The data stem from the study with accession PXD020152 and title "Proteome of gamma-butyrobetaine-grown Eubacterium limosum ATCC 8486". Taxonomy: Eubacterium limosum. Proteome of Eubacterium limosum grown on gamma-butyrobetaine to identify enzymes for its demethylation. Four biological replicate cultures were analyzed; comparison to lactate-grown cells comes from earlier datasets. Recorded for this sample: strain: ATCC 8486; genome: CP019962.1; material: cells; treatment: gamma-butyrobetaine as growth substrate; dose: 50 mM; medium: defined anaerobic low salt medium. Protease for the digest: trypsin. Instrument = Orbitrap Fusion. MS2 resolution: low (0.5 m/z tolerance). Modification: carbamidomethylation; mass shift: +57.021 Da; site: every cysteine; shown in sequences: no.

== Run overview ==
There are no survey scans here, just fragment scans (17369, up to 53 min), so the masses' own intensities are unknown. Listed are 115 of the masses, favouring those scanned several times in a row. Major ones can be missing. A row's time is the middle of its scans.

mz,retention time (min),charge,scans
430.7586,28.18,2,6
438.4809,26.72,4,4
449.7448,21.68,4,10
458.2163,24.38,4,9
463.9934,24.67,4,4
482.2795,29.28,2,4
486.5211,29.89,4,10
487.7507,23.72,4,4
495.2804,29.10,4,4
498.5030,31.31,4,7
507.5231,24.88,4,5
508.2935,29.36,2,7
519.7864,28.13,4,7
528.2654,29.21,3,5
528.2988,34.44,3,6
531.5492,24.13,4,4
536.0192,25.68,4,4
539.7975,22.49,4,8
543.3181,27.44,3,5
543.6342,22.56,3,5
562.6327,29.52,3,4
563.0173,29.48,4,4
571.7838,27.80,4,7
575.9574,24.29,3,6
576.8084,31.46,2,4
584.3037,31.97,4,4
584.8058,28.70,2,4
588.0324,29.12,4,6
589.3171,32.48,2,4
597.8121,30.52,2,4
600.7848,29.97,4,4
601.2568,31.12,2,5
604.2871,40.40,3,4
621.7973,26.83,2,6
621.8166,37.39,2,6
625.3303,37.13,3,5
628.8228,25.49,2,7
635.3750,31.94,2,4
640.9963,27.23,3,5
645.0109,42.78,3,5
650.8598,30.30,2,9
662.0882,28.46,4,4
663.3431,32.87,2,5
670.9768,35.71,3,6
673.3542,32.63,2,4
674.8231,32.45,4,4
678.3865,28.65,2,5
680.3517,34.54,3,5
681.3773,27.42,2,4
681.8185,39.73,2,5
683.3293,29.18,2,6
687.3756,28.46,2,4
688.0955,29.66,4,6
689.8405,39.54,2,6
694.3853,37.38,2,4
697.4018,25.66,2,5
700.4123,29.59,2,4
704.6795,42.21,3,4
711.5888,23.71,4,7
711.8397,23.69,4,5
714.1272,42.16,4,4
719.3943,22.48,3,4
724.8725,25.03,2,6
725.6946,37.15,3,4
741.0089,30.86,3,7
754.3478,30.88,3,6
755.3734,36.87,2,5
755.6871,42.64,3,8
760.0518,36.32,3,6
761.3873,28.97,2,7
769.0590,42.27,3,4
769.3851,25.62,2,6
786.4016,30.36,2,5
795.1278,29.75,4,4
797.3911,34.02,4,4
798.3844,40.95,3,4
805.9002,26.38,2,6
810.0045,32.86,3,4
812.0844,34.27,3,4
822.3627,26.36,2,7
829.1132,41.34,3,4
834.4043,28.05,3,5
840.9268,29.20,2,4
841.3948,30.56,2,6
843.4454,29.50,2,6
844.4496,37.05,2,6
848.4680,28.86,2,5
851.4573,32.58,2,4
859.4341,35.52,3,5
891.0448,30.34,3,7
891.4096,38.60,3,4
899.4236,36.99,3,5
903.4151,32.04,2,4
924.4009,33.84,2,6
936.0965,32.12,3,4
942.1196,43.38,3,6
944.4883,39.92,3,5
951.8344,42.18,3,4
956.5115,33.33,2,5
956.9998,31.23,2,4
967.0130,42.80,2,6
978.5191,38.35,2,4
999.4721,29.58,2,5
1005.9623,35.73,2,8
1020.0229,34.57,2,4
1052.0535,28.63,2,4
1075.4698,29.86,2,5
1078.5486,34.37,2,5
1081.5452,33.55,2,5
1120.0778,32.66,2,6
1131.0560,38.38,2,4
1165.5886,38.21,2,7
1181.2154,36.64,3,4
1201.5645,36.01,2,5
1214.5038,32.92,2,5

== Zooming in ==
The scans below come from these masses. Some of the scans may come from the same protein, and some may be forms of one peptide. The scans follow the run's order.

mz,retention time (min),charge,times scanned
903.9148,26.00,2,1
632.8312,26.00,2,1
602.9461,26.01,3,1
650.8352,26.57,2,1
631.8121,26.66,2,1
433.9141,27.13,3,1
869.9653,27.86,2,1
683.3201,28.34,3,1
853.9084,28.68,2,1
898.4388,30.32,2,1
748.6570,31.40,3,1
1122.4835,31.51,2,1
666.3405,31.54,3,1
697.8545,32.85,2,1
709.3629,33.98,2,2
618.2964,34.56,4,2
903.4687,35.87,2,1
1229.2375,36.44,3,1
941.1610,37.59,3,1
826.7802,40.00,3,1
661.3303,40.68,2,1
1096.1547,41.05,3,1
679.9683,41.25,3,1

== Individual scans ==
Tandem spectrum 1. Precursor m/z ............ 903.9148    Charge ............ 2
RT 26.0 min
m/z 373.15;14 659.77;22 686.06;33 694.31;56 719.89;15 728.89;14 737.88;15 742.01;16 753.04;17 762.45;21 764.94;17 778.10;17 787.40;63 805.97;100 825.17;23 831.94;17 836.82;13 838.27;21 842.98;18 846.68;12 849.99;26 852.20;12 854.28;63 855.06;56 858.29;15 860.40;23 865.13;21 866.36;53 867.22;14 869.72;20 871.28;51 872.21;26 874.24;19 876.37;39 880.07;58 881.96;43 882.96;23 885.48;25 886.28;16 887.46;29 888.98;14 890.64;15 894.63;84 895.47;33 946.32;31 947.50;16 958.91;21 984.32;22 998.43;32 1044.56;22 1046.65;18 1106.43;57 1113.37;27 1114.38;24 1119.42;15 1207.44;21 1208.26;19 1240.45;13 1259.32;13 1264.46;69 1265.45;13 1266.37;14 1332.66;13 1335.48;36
Candidate: VPGAFAGTCHDTFAAER, 99%
From: Ribose-5-phosphate isomerase (B2M23_01950, A0AAC9QRL3)
Peak assignments: y6 = 694.31 | y13^2 = 742.01 | y15^2 = 805.97 | y16^2 = 854.28 | precursor-H2O^2 = 894.63 | y8 = 946.32 | y8 isotope = 947.50 | b10 = 998.43 | y9 = 1106.43 | b11 = 1113.37 | y10 = 1207.44 | y10 isotope = 1208.26 | y11 = 1264.46 | y11 isotope = 1265.45 | y12 = 1335.48

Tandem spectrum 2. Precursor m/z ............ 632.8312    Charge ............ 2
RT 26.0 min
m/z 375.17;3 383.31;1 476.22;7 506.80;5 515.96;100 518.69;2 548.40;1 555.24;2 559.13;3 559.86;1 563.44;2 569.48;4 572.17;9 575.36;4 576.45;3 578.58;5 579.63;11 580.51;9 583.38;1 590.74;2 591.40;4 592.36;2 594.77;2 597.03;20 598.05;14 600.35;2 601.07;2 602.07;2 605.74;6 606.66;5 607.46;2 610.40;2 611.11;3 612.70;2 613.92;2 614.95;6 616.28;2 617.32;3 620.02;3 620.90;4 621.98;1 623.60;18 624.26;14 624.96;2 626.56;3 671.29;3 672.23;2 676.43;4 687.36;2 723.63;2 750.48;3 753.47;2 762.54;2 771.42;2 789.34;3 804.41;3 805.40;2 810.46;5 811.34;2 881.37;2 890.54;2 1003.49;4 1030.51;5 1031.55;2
Candidate: FSPEQTVTTVR, 99%
From: DNA ligase (ligA, A0ABT5UTA0)
Peak assignments: y3 = 375.17 | y4 = 476.22 | y9^2 = 515.96 | b5-NH3 = 572.17 | y5 = 575.36 | precursor-H2O^2 = 623.60 | y6 = 676.43 | b7 = 789.34 | y7 = 804.41 | y7 isotope = 805.40 | y9 = 1030.51 | y9 isotope = 1031.55

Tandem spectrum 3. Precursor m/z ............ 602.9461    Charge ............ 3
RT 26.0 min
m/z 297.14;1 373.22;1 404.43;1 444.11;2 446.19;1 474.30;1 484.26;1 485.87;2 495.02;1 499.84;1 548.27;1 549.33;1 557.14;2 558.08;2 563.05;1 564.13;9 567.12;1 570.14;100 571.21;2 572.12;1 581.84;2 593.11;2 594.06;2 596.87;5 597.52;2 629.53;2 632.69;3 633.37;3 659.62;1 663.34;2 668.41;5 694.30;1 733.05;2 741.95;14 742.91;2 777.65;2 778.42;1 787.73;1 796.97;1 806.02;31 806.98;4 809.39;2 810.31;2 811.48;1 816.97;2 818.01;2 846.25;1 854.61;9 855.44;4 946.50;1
The same neutral mass as scan 1, in a different charge state and at about the same time. The peaks in common include scan 1's y13^2, y15^2 and y16^2.
Candidate: VPGAFAGTCHDTFAAER, 99%
From: Ribose-5-phosphate isomerase (B2M23_01950, A0AAC9QRL3)
Peak assignments: b11^2 = 557.14 | y16-H2O^3 = 564.13 | y16^3 = 570.14 | y5 = 593.11 | y11^2 = 632.69 | y12^2 = 668.41 | y13^2 = 741.95 | y14^2 = 777.65 | y15^2 = 806.02 | b16^2 = 816.97 | y16^2 = 854.61

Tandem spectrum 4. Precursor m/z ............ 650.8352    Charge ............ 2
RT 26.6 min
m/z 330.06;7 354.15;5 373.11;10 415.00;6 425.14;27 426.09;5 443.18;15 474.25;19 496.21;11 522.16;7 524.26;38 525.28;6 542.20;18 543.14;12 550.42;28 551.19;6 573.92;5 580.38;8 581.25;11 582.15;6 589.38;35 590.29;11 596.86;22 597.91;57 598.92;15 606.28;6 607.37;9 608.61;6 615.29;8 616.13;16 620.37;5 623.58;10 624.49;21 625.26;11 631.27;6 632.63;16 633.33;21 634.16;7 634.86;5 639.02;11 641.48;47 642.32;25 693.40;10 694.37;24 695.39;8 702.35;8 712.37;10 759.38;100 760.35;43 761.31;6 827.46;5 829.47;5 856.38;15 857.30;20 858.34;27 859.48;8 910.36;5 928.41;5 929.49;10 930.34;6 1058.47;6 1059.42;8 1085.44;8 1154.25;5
Candidate: ELEAVGIDTPEK, 99%
From: Competence protein TfoX (B2M23_08870, A0AAC9QU70)
Peak assignments: b3-H2O = 354.15 | y3 = 373.11 | b4-H2O = 425.14 | b4-H2O isotope = 426.09 | b4 = 443.18 | y4 = 474.25 | b5-H2O = 524.26 | b5-H2O isotope = 525.28 | b5 = 542.20 | b6-H2O = 581.25 | y5 = 589.38 | y5 isotope = 590.29 | precursor-H2O^2 = 641.48 | b7-H2O = 694.37 | b7-H2O isotope = 695.39 | y6 = 702.35 | b7 = 712.37 | y7 = 759.38 | y7 isotope = 760.35 | b8 = 827.46 | y8 = 858.34 | y8 isotope = 859.48 | b9-H2O = 910.36 | b9 = 928.41 | y9 = 929.49 | y9 isotope = 930.34 | y10 = 1058.47

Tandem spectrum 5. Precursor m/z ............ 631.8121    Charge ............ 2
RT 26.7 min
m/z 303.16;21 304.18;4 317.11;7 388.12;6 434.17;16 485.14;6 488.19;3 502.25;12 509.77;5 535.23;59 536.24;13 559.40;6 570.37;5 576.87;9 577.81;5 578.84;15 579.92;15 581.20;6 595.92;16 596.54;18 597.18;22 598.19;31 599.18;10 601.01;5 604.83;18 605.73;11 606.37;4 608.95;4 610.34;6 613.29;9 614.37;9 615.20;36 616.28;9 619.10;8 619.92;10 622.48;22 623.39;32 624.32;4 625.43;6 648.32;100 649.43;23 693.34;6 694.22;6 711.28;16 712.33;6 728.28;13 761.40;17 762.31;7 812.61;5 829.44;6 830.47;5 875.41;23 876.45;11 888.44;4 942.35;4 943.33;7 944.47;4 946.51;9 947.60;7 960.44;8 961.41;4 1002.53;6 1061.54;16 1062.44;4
Candidate: SNDANIITMGAR, 99%
From: Ribose-5-phosphate isomerase (B2M23_01950, A0AAC9QRL3)
Peak assignments: y3 = 303.16 | b3 = 317.11 | b4 = 388.12 | y4 = 434.17 | b5-NH3 = 485.14 | b5 = 502.25 | y5 = 535.23 | y5 isotope = 536.24 | b6-H2O = 597.18 | b6-NH3 = 598.19 | b6-NH3 isotope = 599.18 | b6 = 615.20 | b6 isotope = 616.28 | y6 = 648.32 | y6 isotope = 649.43 | b7-NH3 = 711.28 | b7-NH3 isotope = 712.33 | b7 = 728.28 | y7 = 761.40 | y7 isotope = 762.31 | b8 = 829.44 | y8 = 875.41 | y8 isotope = 876.45 | b9-H2O = 942.35 | b9-NH3 = 943.33 | b9-NH3 isotope = 944.47 | y9 = 946.51 | b9 = 960.44 | b9 isotope = 961.41 | y10 = 1061.54 | y10 isotope = 1062.44

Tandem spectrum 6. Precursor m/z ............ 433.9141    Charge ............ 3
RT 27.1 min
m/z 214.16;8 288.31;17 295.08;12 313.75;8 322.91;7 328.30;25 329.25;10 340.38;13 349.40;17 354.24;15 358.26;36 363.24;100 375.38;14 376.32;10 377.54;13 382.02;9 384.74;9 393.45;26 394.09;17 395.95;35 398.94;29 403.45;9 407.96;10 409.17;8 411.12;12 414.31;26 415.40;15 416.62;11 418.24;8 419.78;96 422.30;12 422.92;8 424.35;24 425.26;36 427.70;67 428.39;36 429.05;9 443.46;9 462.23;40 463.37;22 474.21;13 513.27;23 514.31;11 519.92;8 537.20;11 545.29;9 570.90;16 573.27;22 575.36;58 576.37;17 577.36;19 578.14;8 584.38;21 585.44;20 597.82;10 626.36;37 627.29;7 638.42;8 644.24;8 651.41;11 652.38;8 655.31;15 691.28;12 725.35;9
Candidate: SRPVDAVLSEVK, 90%
From: tRNA (N(6)-L-threonylcarbamoyladenosine(37)-C(2))-methylthiotransferase MtaB (mtaB, A0ABT5USD7)
Peak assignments: b6^2 = 313.75 | b7^2 = 363.24 | y3 = 375.38 | b8^2 = 419.78 | y4 = 462.23 | y5 = 575.36 | y5 isotope = 576.37 | b11^2 = 577.36 | b6 = 626.36 | b6 isotope = 627.29 | b7 = 725.35

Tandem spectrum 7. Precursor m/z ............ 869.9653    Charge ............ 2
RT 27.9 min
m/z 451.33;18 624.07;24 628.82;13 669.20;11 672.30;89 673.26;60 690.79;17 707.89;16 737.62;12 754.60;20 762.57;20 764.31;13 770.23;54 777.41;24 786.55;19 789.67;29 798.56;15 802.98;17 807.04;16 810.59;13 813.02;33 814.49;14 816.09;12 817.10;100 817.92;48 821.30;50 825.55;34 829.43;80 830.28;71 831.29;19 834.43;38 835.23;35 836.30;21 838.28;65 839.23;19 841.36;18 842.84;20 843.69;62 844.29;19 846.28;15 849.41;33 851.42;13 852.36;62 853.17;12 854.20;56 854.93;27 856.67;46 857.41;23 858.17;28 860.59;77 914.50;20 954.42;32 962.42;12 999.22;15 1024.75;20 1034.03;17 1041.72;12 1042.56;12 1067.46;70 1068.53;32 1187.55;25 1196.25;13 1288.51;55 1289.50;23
Candidate: ISHLTDSAEIPVESIK, 99%
From: Uncharacterized protein (B2M23_03920, A0AAC9W2A4)
Peak assignments: b4 = 451.33 | y6 = 672.30 | precursor-H2O^2 = 860.59 | y8 = 914.50 | b9 = 954.42 | b10 = 1067.46 | b10 isotope = 1068.53 | y11 = 1187.55 | y12 = 1288.51 | y12 isotope = 1289.50

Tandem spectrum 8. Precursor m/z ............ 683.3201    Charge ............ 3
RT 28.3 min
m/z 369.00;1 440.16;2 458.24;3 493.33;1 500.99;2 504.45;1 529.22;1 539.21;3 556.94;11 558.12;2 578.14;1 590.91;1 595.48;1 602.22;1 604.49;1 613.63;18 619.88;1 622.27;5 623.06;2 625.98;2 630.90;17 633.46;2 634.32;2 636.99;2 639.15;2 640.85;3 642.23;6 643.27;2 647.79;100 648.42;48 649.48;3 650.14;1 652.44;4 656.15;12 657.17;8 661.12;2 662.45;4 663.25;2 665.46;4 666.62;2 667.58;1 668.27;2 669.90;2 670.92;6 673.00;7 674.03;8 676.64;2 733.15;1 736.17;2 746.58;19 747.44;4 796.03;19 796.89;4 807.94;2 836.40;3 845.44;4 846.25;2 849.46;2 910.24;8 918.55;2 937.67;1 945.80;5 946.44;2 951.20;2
Candidate: TGAEVVFTMPAHCPVCGSK, 99%
From: DNA ligase (ligA, A0ABT5UTA0)
Peak assignments: b5-H2O = 440.16 | b5 = 458.24 | y10^2 = 556.94 | y11-H2O^2 or y11-NH3^2 = 613.63 | y11^2 = 622.27 | y17^3 = 630.90 | y12^2 = 673.00 | y13^2 = 746.58 | y14^2 = 796.03 | y15^2 = 845.44

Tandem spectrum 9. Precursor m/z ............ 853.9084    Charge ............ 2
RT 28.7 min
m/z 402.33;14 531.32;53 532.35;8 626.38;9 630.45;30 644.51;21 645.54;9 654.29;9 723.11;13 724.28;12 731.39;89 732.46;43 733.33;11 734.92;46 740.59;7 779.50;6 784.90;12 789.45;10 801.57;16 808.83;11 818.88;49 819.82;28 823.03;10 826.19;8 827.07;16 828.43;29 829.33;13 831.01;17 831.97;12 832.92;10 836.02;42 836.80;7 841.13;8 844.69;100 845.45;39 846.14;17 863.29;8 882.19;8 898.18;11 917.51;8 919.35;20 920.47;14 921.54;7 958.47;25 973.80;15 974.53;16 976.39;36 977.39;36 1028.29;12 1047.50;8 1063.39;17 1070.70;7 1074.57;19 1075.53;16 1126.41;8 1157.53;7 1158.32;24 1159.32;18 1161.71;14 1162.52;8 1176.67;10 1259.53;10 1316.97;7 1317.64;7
Candidate: AEESESTEISIENIR, 99%
From: Dna2/Cas4 domain-containing protein (B2M23_03905, A0AAC9W248)
Peak assignments: y3 = 402.33 | y4 = 531.32 | y4 isotope = 532.35 | y5-H2O = 626.38 | y5 = 644.51 | y5 isotope = 645.54 | y6 = 731.39 | y6 isotope = 732.46 | y14^2 = 818.88 | precursor-H2O^2 = 844.69 | b8 = 863.29 | b9-H2O = 958.47 | b9 = 976.39 | b10 = 1063.39 | y9 = 1074.57 | y9 isotope = 1075.53 | y10 = 1161.71 | y10 isotope = 1162.52 | b11 = 1176.67

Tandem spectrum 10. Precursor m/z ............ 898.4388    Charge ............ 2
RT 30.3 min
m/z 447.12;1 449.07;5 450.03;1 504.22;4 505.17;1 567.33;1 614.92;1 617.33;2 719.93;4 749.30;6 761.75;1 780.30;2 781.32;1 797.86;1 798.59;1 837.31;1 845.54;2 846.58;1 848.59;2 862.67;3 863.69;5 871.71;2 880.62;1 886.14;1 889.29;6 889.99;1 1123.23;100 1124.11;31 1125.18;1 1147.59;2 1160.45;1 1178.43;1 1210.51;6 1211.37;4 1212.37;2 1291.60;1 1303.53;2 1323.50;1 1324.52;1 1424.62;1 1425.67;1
Candidate: not identified

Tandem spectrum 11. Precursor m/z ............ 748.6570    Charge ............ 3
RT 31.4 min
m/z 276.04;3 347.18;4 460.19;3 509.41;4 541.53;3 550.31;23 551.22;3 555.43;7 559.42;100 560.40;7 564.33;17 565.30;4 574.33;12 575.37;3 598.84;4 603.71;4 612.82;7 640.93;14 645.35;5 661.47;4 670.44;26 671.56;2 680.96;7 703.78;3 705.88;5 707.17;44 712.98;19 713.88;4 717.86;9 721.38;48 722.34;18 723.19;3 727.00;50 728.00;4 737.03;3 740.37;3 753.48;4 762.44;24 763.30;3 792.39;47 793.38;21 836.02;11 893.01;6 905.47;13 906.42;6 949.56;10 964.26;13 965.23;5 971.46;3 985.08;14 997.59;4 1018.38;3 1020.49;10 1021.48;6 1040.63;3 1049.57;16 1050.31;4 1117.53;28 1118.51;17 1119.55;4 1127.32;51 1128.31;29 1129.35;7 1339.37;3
Candidate: YSADHDCDYPDIAFNLAEK, 99%
From: Ribose-5-phosphate isomerase (B2M23_01950, A0AAC9QRL3)
Peak assignments: y2 = 276.04 | y3 = 347.18 | y4 = 460.19 | y10-H2O^2 = 550.31 | y10^2 = 559.42 | b9^2 = 564.33 | y5 = 574.33 | y5 isotope = 575.37 | b10^2 = 612.82 | y11^2 = 640.93 | b11^2 = 670.44 | b12-H2O^2 = 717.86 | y6 = 721.38 | y6 isotope = 722.34 | b12^2 = 727.00 | b13^2 = 762.44 | y7 = 792.39 | y7 isotope = 793.38 | y14^2 or b14^2 = 836.02 | b15^2 = 893.01 | y8 = 905.47 | y8 isotope = 906.42 | b16^2 = 949.56 | b8 = 964.26 | b8 isotope = 965.23 | b17^2 = 985.08 | y17^2 = 997.59 | y9 = 1020.49 | y9 isotope = 1021.48 | b18^2 = 1049.57 | y10 = 1117.53 | y10 isotope = 1118.51 | b9 = 1127.32 | b9 isotope = 1128.31 | b11 = 1339.37

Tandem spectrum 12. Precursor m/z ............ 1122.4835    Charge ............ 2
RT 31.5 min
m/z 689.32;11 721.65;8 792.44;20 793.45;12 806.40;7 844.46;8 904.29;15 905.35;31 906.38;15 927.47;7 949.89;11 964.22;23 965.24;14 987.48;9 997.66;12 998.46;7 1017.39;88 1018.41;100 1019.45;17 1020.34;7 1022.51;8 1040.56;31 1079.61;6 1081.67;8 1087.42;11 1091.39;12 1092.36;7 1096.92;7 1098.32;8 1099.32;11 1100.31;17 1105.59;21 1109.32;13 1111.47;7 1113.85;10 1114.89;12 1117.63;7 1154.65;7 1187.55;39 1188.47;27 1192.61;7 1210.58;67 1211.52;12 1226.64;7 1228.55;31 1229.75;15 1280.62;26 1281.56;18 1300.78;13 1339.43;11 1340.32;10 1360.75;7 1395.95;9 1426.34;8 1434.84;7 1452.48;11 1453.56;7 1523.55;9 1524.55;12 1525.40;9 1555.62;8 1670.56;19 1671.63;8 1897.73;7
Same neutral mass as scan 11, at another charge and at about the same time. Recurring here: scan 11's b8, b11, y7, y8, y10 and y17^2.
Candidate: YSADHDCDYPDIAFNLAEK, 99%
From: Ribose-5-phosphate isomerase (B2M23_01950, A0AAC9QRL3)
Peak assignments: b6 = 689.32 | y7 = 792.44 | y7 isotope = 793.45 | y15^2 = 904.29 | y8 = 905.35 | y8 isotope = 906.38 | b8 = 964.22 | b8 isotope = 965.24 | y17^2 = 997.66 | b18-H2O^2 or y18^2 = 1040.56 | a9 or y10-H2O = 1099.32 | b9-H2O = 1109.32 | y10 = 1117.63 | y11 = 1280.62 | y11 isotope = 1281.56 | b11 = 1339.43 | b11 isotope = 1340.32 | b12 = 1452.48 | b12 isotope = 1453.56 | b13 = 1523.55 | y13 = 1555.62 | b14 or y14 = 1670.56 | b16 = 1897.73

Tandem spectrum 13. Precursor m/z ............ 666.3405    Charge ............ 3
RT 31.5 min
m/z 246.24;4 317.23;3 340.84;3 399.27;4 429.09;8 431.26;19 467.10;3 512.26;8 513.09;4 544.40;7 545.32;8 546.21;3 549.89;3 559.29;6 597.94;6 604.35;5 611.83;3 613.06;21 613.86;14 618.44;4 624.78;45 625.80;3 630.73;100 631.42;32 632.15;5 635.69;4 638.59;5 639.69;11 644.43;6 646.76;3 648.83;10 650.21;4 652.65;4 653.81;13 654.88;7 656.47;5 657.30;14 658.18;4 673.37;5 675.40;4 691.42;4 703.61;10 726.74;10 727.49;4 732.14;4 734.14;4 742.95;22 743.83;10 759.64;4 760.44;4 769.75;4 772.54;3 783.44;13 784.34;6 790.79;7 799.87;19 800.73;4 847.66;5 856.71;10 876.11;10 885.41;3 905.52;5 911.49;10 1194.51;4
Candidate: GEVLIYKEDFEELNAAR at M+1, 99%
From: DNA ligase (ligA, A0ABT5UTA0)
Peak assignments: y2 = 246.24 | y3 = 317.23 | b4 = 399.27 | y4 = 431.26 | b5 = 512.26 | y5 = 544.40 | b11-NH3^2 or b11-H2O^2 = 653.81 | b6-H2O = 657.30 | b6-H2O isotope = 658.18 | y6 = 673.37 | b6 = 675.40 | b12^2 = 726.74 | y12^2 = 742.95 | b13^2 = 783.44 | y13^2 = 799.87 | b15^2 = 876.11 | y15^2 = 905.52 | b16^2 = 911.49 | b10 = 1194.51

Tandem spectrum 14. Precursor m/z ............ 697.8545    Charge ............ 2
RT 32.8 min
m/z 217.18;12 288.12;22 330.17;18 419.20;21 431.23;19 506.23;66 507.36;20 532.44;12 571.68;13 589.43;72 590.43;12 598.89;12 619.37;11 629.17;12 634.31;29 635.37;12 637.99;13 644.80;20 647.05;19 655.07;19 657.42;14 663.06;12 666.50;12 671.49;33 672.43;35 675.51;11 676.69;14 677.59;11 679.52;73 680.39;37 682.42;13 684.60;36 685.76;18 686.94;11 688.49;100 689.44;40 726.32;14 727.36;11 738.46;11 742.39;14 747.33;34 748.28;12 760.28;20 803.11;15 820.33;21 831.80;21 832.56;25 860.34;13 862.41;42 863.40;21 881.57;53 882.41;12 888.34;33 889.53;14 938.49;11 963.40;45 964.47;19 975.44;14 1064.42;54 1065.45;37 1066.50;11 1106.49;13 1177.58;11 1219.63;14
Candidate: SEITTDLQSMIR at M+1, 99%
From: Tryptophan synthase alpha chain (trpA, A0AAC9W483)
Peak assignments: y2 = 288.12 | b3 = 330.17 | y3 = 419.20 | b4 = 431.23 | y4 = 506.23 | y4 isotope = 507.36 | y10^2 = 589.43 | b6-H2O = 629.17 | y5 = 634.31 | y5 isotope = 635.37 | precursor-H2O^2 = 688.49 | y6 = 747.33 | y6 isotope = 748.28 | b7 = 760.28 | a8 = 860.34 | y7 = 862.41 | y7 isotope = 863.40 | b8 = 888.34 | b8 isotope = 889.53 | y8 = 963.40 | y8 isotope = 964.47 | b9 = 975.44 | y9 = 1064.42 | y9 isotope = 1065.45 | b10 = 1106.49 | y10 = 1177.58 | b11 = 1219.63

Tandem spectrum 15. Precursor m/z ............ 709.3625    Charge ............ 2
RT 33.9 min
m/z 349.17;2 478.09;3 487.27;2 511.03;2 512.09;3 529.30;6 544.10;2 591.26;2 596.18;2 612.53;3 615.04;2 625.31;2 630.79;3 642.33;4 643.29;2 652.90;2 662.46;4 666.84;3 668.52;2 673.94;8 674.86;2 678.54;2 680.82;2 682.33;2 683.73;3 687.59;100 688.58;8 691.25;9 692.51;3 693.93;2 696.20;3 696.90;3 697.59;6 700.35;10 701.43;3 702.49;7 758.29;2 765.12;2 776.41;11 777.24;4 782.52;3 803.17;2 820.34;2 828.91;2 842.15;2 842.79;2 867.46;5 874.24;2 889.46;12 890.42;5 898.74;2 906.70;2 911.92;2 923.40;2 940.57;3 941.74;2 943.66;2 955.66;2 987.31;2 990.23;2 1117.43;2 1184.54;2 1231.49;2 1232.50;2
Candidate: SVDNLINAIEDSK, 99%
From: DNA ligase (ligA, A0ABT5UTA0)
Peak assignments: y3 = 349.17 | b5 = 529.30 | y5 = 591.26 | b6-NH3 = 625.31 | b6 = 642.33 | y6 = 662.46 | precursor-H2O^2 = 700.35 | y7 = 776.41 | y7 isotope = 777.24 | y8 = 889.46 | y8 isotope = 890.42 | b9 = 940.57 | b9 isotope = 941.74

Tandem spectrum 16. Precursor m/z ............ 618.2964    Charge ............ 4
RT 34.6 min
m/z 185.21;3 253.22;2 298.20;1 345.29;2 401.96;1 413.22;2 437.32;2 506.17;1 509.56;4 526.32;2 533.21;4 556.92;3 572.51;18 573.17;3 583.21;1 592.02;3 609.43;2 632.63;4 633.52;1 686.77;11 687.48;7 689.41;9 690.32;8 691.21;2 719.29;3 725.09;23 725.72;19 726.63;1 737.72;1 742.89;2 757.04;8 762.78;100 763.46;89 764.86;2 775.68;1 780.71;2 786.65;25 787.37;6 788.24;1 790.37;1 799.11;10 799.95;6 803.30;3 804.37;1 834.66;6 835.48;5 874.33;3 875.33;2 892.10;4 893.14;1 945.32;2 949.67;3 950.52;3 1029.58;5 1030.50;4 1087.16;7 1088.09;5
Candidate: IAIDCDDAAFDFKDAIYEHLK, 99%
From: Ribose-5-phosphate isomerase (B2M23_01950, A0AAC9QRL3)
Peak assignments: b2 = 185.21 | b4 = 413.22 | y7^2 = 437.32 | b5 = 573.17 | y10^2 = 632.63 | y17^3 = 686.77 | y5 = 689.41 | y18^3 = 725.09 | y19-H2O^3 or y19-NH3^3 = 757.04 | y19^3 = 762.78 | y12^2 = 763.46 | y20^3 = 786.65 | y13^2 = 799.11 | b7 = 803.30 | b7 isotope = 804.37 | b8 = 874.33 | b8 isotope = 875.33 | y16^2 = 949.67 | y17^2 = 1029.58 | y18^2 = 1087.16

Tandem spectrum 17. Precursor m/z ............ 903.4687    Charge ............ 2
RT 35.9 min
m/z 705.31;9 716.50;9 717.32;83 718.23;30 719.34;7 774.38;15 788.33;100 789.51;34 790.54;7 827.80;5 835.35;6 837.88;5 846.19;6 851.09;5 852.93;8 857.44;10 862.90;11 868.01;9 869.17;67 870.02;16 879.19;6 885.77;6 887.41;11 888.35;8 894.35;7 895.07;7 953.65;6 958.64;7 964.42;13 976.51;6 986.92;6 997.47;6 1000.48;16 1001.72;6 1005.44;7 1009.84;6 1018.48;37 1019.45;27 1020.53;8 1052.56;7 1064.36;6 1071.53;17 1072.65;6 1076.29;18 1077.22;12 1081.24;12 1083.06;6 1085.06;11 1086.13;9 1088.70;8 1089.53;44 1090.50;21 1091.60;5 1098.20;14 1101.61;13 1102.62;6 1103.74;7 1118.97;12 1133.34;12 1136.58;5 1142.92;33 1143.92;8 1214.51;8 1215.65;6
Candidate: YDVDVISLIAPTSEQR, 90%
From: Tryptophan synthase alpha chain (trpA, A0AAC9W483)
Peak assignments: b6 = 705.31 | y6 = 717.32 | y6 isotope = 718.23 | b7-H2O = 774.38 | y7 = 788.33 | y7 isotope = 789.51 | b8-H2O = 887.41 | y9-NH3 = 997.47 | b9-H2O = 1000.48 | b9 = 1018.48 | b9 isotope = 1019.45 | b10-H2O = 1071.53 | b10-H2O isotope = 1072.65 | b10 = 1089.53 | b10 isotope = 1090.50 | y10 = 1101.61 | y10 isotope = 1102.62

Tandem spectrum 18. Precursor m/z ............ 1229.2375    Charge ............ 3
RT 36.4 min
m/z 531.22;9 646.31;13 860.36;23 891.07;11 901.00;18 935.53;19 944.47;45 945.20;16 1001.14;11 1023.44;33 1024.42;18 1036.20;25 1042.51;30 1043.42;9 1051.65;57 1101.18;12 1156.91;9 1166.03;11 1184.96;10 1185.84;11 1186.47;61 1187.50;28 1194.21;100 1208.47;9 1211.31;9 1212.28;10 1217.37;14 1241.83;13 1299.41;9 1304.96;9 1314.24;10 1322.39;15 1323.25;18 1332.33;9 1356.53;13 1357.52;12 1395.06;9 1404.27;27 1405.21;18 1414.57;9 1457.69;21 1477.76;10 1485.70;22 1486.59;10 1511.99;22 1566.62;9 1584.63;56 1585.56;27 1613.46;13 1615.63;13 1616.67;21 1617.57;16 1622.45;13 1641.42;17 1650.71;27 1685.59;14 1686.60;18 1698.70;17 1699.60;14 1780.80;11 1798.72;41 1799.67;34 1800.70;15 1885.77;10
Candidate: ISLESGEYYGEQEVTLSNAGTGTIYYTLDGSDPR, 99%
From: Chitobiase/beta-hexosaminidase C-terminal domain-containing protein (B2M23_13975, A0AAC9QVM3)
Peak assignments: y5 = 531.22 | y6 = 646.31 | y8 = 860.36 | y17^2 = 901.00 | y18-H2O^2 = 935.53 | y18^2 = 944.47 | y19^2 = 1001.14 | y9 = 1023.44 | b19^2 = 1036.20 | b9 = 1042.51 | b9 isotope = 1043.42 | y20^2 = 1051.65 | y21^2 = 1101.18 | y22^2 = 1166.03 | b23-H2O^2 = 1184.96 | y10 = 1186.47 | y10 isotope = 1187.50 | b23^2 = 1194.21 | b25^2 = 1332.33 | b12 = 1356.53 | b12 isotope = 1357.52 | y26-H2O^2 = 1395.06 | y26^2 = 1404.27 | y13 = 1457.69 | y27^2 or b13 = 1485.70 | b14-H2O = 1566.62 | b14 = 1584.63 | b14 isotope = 1585.56 | y15 = 1615.63 | y30^2 = 1622.45 | b31-H2O^2 = 1641.42 | b31^2 = 1650.71 | b15 = 1685.59 | y16 or y31^2 = 1686.60 | b32-H2O^2 = 1698.70 | b16-H2O = 1780.80 | b16 = 1798.72 | b16 isotope = 1799.67 | b17 = 1885.77

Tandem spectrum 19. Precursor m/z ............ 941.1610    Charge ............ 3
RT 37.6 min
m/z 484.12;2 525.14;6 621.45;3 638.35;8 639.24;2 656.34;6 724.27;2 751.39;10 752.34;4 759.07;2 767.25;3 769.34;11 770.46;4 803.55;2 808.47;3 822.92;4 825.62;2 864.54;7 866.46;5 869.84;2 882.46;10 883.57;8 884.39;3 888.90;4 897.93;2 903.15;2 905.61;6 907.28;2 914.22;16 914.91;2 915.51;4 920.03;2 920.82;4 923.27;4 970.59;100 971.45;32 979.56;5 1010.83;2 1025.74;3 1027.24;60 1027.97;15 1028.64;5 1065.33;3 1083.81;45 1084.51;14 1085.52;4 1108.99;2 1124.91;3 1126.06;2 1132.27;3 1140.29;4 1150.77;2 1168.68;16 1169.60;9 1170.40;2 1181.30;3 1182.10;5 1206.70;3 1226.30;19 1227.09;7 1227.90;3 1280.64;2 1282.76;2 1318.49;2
Candidate: EAGIDGLIIPDLPFEENGEVRPIAEK, 90%
From: Tryptophan synthase alpha chain (trpA, A0AAC9W483)
Peak assignments: b7-H2O = 638.35 | b7-H2O isotope = 639.24 | b7 = 656.34 | b8-H2O = 751.39 | b8-H2O isotope = 752.34 | b8 = 769.34 | b8 isotope = 770.46 | b9 = 882.46 | y17^2 = 970.59 | b10 = 979.56 | y18^2 = 1027.24 | y19^2 = 1083.81 | y20^2 = 1140.29 | y21^2 = 1168.68 | y22^2 = 1226.30 | y23^2 = 1282.76

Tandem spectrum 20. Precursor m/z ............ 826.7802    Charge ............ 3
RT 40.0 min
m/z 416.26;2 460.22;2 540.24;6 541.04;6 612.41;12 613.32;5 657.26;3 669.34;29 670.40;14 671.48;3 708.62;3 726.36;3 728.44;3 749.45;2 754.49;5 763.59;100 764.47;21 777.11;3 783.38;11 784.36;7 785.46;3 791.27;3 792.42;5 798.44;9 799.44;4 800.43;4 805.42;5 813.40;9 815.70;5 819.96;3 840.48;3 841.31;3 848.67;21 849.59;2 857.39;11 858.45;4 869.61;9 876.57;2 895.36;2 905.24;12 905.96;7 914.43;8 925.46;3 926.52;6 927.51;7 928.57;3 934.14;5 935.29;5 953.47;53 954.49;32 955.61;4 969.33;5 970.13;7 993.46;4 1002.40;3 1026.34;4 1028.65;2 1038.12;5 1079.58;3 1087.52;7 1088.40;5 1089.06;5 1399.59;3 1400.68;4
Candidate: AGADLIELGIPFSDPIAEGPVIQR, 99%
From: Tryptophan synthase alpha chain (trpA, A0AAC9W483)
Peak assignments: y3 = 416.26 | y10^2 = 540.24 | y5 = 612.41 | y5 isotope = 613.32 | y6 = 669.34 | y14^2 = 763.59 | b8 = 783.38 | b8 isotope = 784.36 | y7 = 798.44 | y7 isotope = 799.44 | b16^2 = 805.42 | y15^2 = 819.96 | b9 = 840.48 | y16^2 = 848.67 | y8 = 869.61 | y17^2 = 905.24 | b19^2 = 934.14 | b10 = 953.47 | b10 isotope = 954.49 | y10 = 1079.58

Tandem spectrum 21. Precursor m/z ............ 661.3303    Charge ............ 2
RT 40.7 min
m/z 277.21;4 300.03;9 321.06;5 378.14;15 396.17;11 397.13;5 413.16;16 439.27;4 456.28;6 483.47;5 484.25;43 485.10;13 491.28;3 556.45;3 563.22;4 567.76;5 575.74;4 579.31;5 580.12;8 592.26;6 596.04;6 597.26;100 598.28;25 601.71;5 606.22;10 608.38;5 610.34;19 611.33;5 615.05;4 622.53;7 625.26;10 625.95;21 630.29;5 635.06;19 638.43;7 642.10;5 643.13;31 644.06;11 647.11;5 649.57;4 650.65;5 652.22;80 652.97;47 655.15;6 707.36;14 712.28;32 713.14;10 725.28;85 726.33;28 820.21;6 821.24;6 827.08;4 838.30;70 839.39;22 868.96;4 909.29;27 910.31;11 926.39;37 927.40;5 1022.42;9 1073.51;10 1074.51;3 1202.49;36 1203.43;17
Candidate: GLELALDDVFET, 99%
From: Uma2 family endonuclease (B2M23_05945, A0AAC9W1X5)
Peak assignments: b3 = 300.03 | y3-H2O = 378.14 | y3 = 396.17 | b4 = 413.16 | a5 = 456.28 | b5 = 484.25 | b5 isotope = 485.10 | b6-H2O = 579.31 | y5-H2O = 592.26 | b6 = 597.26 | b6 isotope = 598.28 | y5 = 610.34 | y5 isotope = 611.33 | precursor-H2O^2 = 652.22 | b7 = 712.28 | b7 isotope = 713.14 | y6 = 725.28 | y6 isotope = 726.33 | y7-H2O = 820.21 | y7 = 838.30 | y7 isotope = 839.39 | y8 = 909.29 | y8 isotope = 910.31 | b9 = 926.39 | b9 isotope = 927.40 | y9 = 1022.42 | b10 = 1073.51 | b10 isotope = 1074.51 | b11 = 1202.49 | b11 isotope = 1203.43

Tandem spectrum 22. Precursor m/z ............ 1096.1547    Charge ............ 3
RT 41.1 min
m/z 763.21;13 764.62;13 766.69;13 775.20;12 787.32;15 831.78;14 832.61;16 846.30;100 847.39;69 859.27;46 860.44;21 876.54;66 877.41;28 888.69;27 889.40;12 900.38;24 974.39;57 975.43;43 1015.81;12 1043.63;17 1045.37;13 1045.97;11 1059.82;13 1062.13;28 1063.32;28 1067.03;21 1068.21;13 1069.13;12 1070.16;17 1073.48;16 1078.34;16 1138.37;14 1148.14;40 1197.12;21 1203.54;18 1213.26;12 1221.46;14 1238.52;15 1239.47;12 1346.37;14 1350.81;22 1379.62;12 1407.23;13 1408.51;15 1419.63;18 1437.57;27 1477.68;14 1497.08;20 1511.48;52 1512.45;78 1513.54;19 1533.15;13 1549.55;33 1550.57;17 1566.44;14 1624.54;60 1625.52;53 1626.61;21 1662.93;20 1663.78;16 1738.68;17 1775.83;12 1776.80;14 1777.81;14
Candidate: YDIDANAIWDDGSLIINGTTYQ[Deamidated]PVDEEEE, 45%; or YDIDANAIWDDGSLIIN[Deamidated]GTTYQPVDEEEE, 40%
From: Chitobiase/beta-hexosaminidase C-terminal domain-containing protein (B2M23_13975, A0AAC9QVM3)
Peak assignments, assuming the first: b7 = 763.21 | b14^2 = 775.20 | b15^2 = 831.78 | y7 = 846.30 | y7 isotope = 847.39 | b8-NH3 = 859.27 | b8-NH3 isotope = 860.44 | b8 = 876.54 | b8 isotope = 877.41 | b16^2 = 888.69 | b18^2 = 974.39 | b9-NH3 = 1045.37 | y9 = 1138.37 | y10-H2O or b22^2 = 1221.46 | y13 = 1511.48 | b14 = 1549.55 | b14 isotope = 1550.57 | y14 = 1624.54 | y14 isotope = 1625.52 | b16 = 1775.83 | b16 isotope = 1776.80

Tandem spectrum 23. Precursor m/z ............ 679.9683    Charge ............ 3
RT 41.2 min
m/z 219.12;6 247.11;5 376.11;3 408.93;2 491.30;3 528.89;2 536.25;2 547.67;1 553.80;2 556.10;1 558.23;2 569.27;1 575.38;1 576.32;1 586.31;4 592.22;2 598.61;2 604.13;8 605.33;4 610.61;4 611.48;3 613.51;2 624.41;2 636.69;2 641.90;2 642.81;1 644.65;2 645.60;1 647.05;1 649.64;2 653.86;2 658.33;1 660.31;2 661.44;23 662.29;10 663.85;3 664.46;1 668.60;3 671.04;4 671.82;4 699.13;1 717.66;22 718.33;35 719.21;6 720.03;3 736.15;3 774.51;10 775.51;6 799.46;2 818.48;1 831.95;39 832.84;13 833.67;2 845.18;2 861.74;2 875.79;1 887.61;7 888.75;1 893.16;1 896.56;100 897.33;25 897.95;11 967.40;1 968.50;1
Candidate: DMEDIITYIEEMEHGGR, 99%
From: DNA ligase (ligA, A0ABT5UTA0)
Peak assignments: a2 = 219.12 | b2 = 247.11 | b3 = 376.11 | b5-H2O = 586.31 | y16^3 = 641.90 | y11^2 = 661.44 | y12^2 = 718.33 | y13^2 = 774.51 | y14^2 = 831.95 | y15-H2O^2 = 887.61 | y15^2 = 896.56

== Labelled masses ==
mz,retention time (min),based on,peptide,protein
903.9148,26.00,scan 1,VPGAFAGTCHDTFAAER,Ribose-5-phosphate isomerase (A0AAC9QRL3)
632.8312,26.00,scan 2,FSPEQTVTTVR,ligA
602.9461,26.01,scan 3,VPGAFAGTCHDTFAAER,Ribose-5-phosphate isomerase (A0AAC9QRL3)
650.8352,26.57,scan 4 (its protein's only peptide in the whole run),ELEAVGIDTPEK,Competence protein TfoX (A0AAC9QU70) (rests on one peptide)
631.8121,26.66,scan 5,SNDANIITMGAR,Ribose-5-phosphate isomerase (A0AAC9QRL3)
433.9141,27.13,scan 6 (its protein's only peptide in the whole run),SRPVDAVLSEVK,mtaB (rests on one peptide)
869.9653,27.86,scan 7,ISHLTDSAEIPVESIK,Uncharacterized protein (A0AAC9W2A4)
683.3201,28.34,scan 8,TGAEVVFTMPAHCPVCGSK,ligA
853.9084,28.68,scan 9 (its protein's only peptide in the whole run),AEESESTEISIENIR,Dna2/Cas4 domain-containing protein (A0AAC9W248) (rests on one peptide)
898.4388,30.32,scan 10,unlabelled,-
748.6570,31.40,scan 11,YSADHDCDYPDIAFNLAEK,Ribose-5-phosphate isomerase (A0AAC9QRL3)
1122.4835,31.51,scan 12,YSADHDCDYPDIAFNLAEK,Ribose-5-phosphate isomerase (A0AAC9QRL3)
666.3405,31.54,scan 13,GEVLIYKEDFEELNAAR at M+1,ligA
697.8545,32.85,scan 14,SEITTDLQSMIR at M+1,trpA
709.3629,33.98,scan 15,SVDNLINAIEDSK,ligA
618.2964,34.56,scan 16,IAIDCDDAAFDFKDAIYEHLK,Ribose-5-phosphate isomerase (A0AAC9QRL3)
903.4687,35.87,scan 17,YDVDVISLIAPTSEQR,trpA
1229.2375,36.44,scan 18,ISLESGEYYGEQEVTLSNAGTGTIYYTLDGSDPR,Chitobiase/beta-hexosaminidase C-terminal domain-containing protein (A0AAC9QVM3)
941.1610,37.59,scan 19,EAGIDGLIIPDLPFEENGEVRPIAEK,trpA
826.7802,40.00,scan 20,AGADLIELGIPFSDPIAEGPVIQR,trpA
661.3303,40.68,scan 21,GLELALDDVFET,Uma2 family endonuclease (A0AAC9W1X5)
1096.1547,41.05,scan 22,YDIDANAIWDDGSLIINGTTYQ[Deamidated]PVDEEEE (uncertain),Chitobiase/beta-hexosaminidase C-terminal domain-containing protein (A0AAC9QVM3)
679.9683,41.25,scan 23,DMEDIITYIEEMEHGGR,ligA

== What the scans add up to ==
- Scans 1, 3, 5, 11, 12 and 16: 4 peptides of Ribose-5-phosphate isomerase (B2M23_01950, A0AAC9QRL3). These scans cover residues 3-23, 34-52, 78-94 and 98-109 of its 149 residues.
- Scans 2, 8, 13, 15 and 23: 5 peptides of DNA ligase (ligA, A0ABT5UTA0). These scans cover residues 170-186, 258-274, 312-322, 393-411 and 490-502 of its 666 residues.
- Scans 14, 17, 19 and 20: 4 peptides of Tryptophan synthase alpha chain (trpA, A0AAC9W483). These scans cover residues 40-63, 116-157 and 182-193 of its 261 residues.
- Scans 18 and 22: 2 peptides of Chitobiase/beta-hexosaminidase C-terminal domain-containing protein (B2M23_13975, A0AAC9QVM3). These scans cover residues 31-64 and 182-210 of its 210 residues.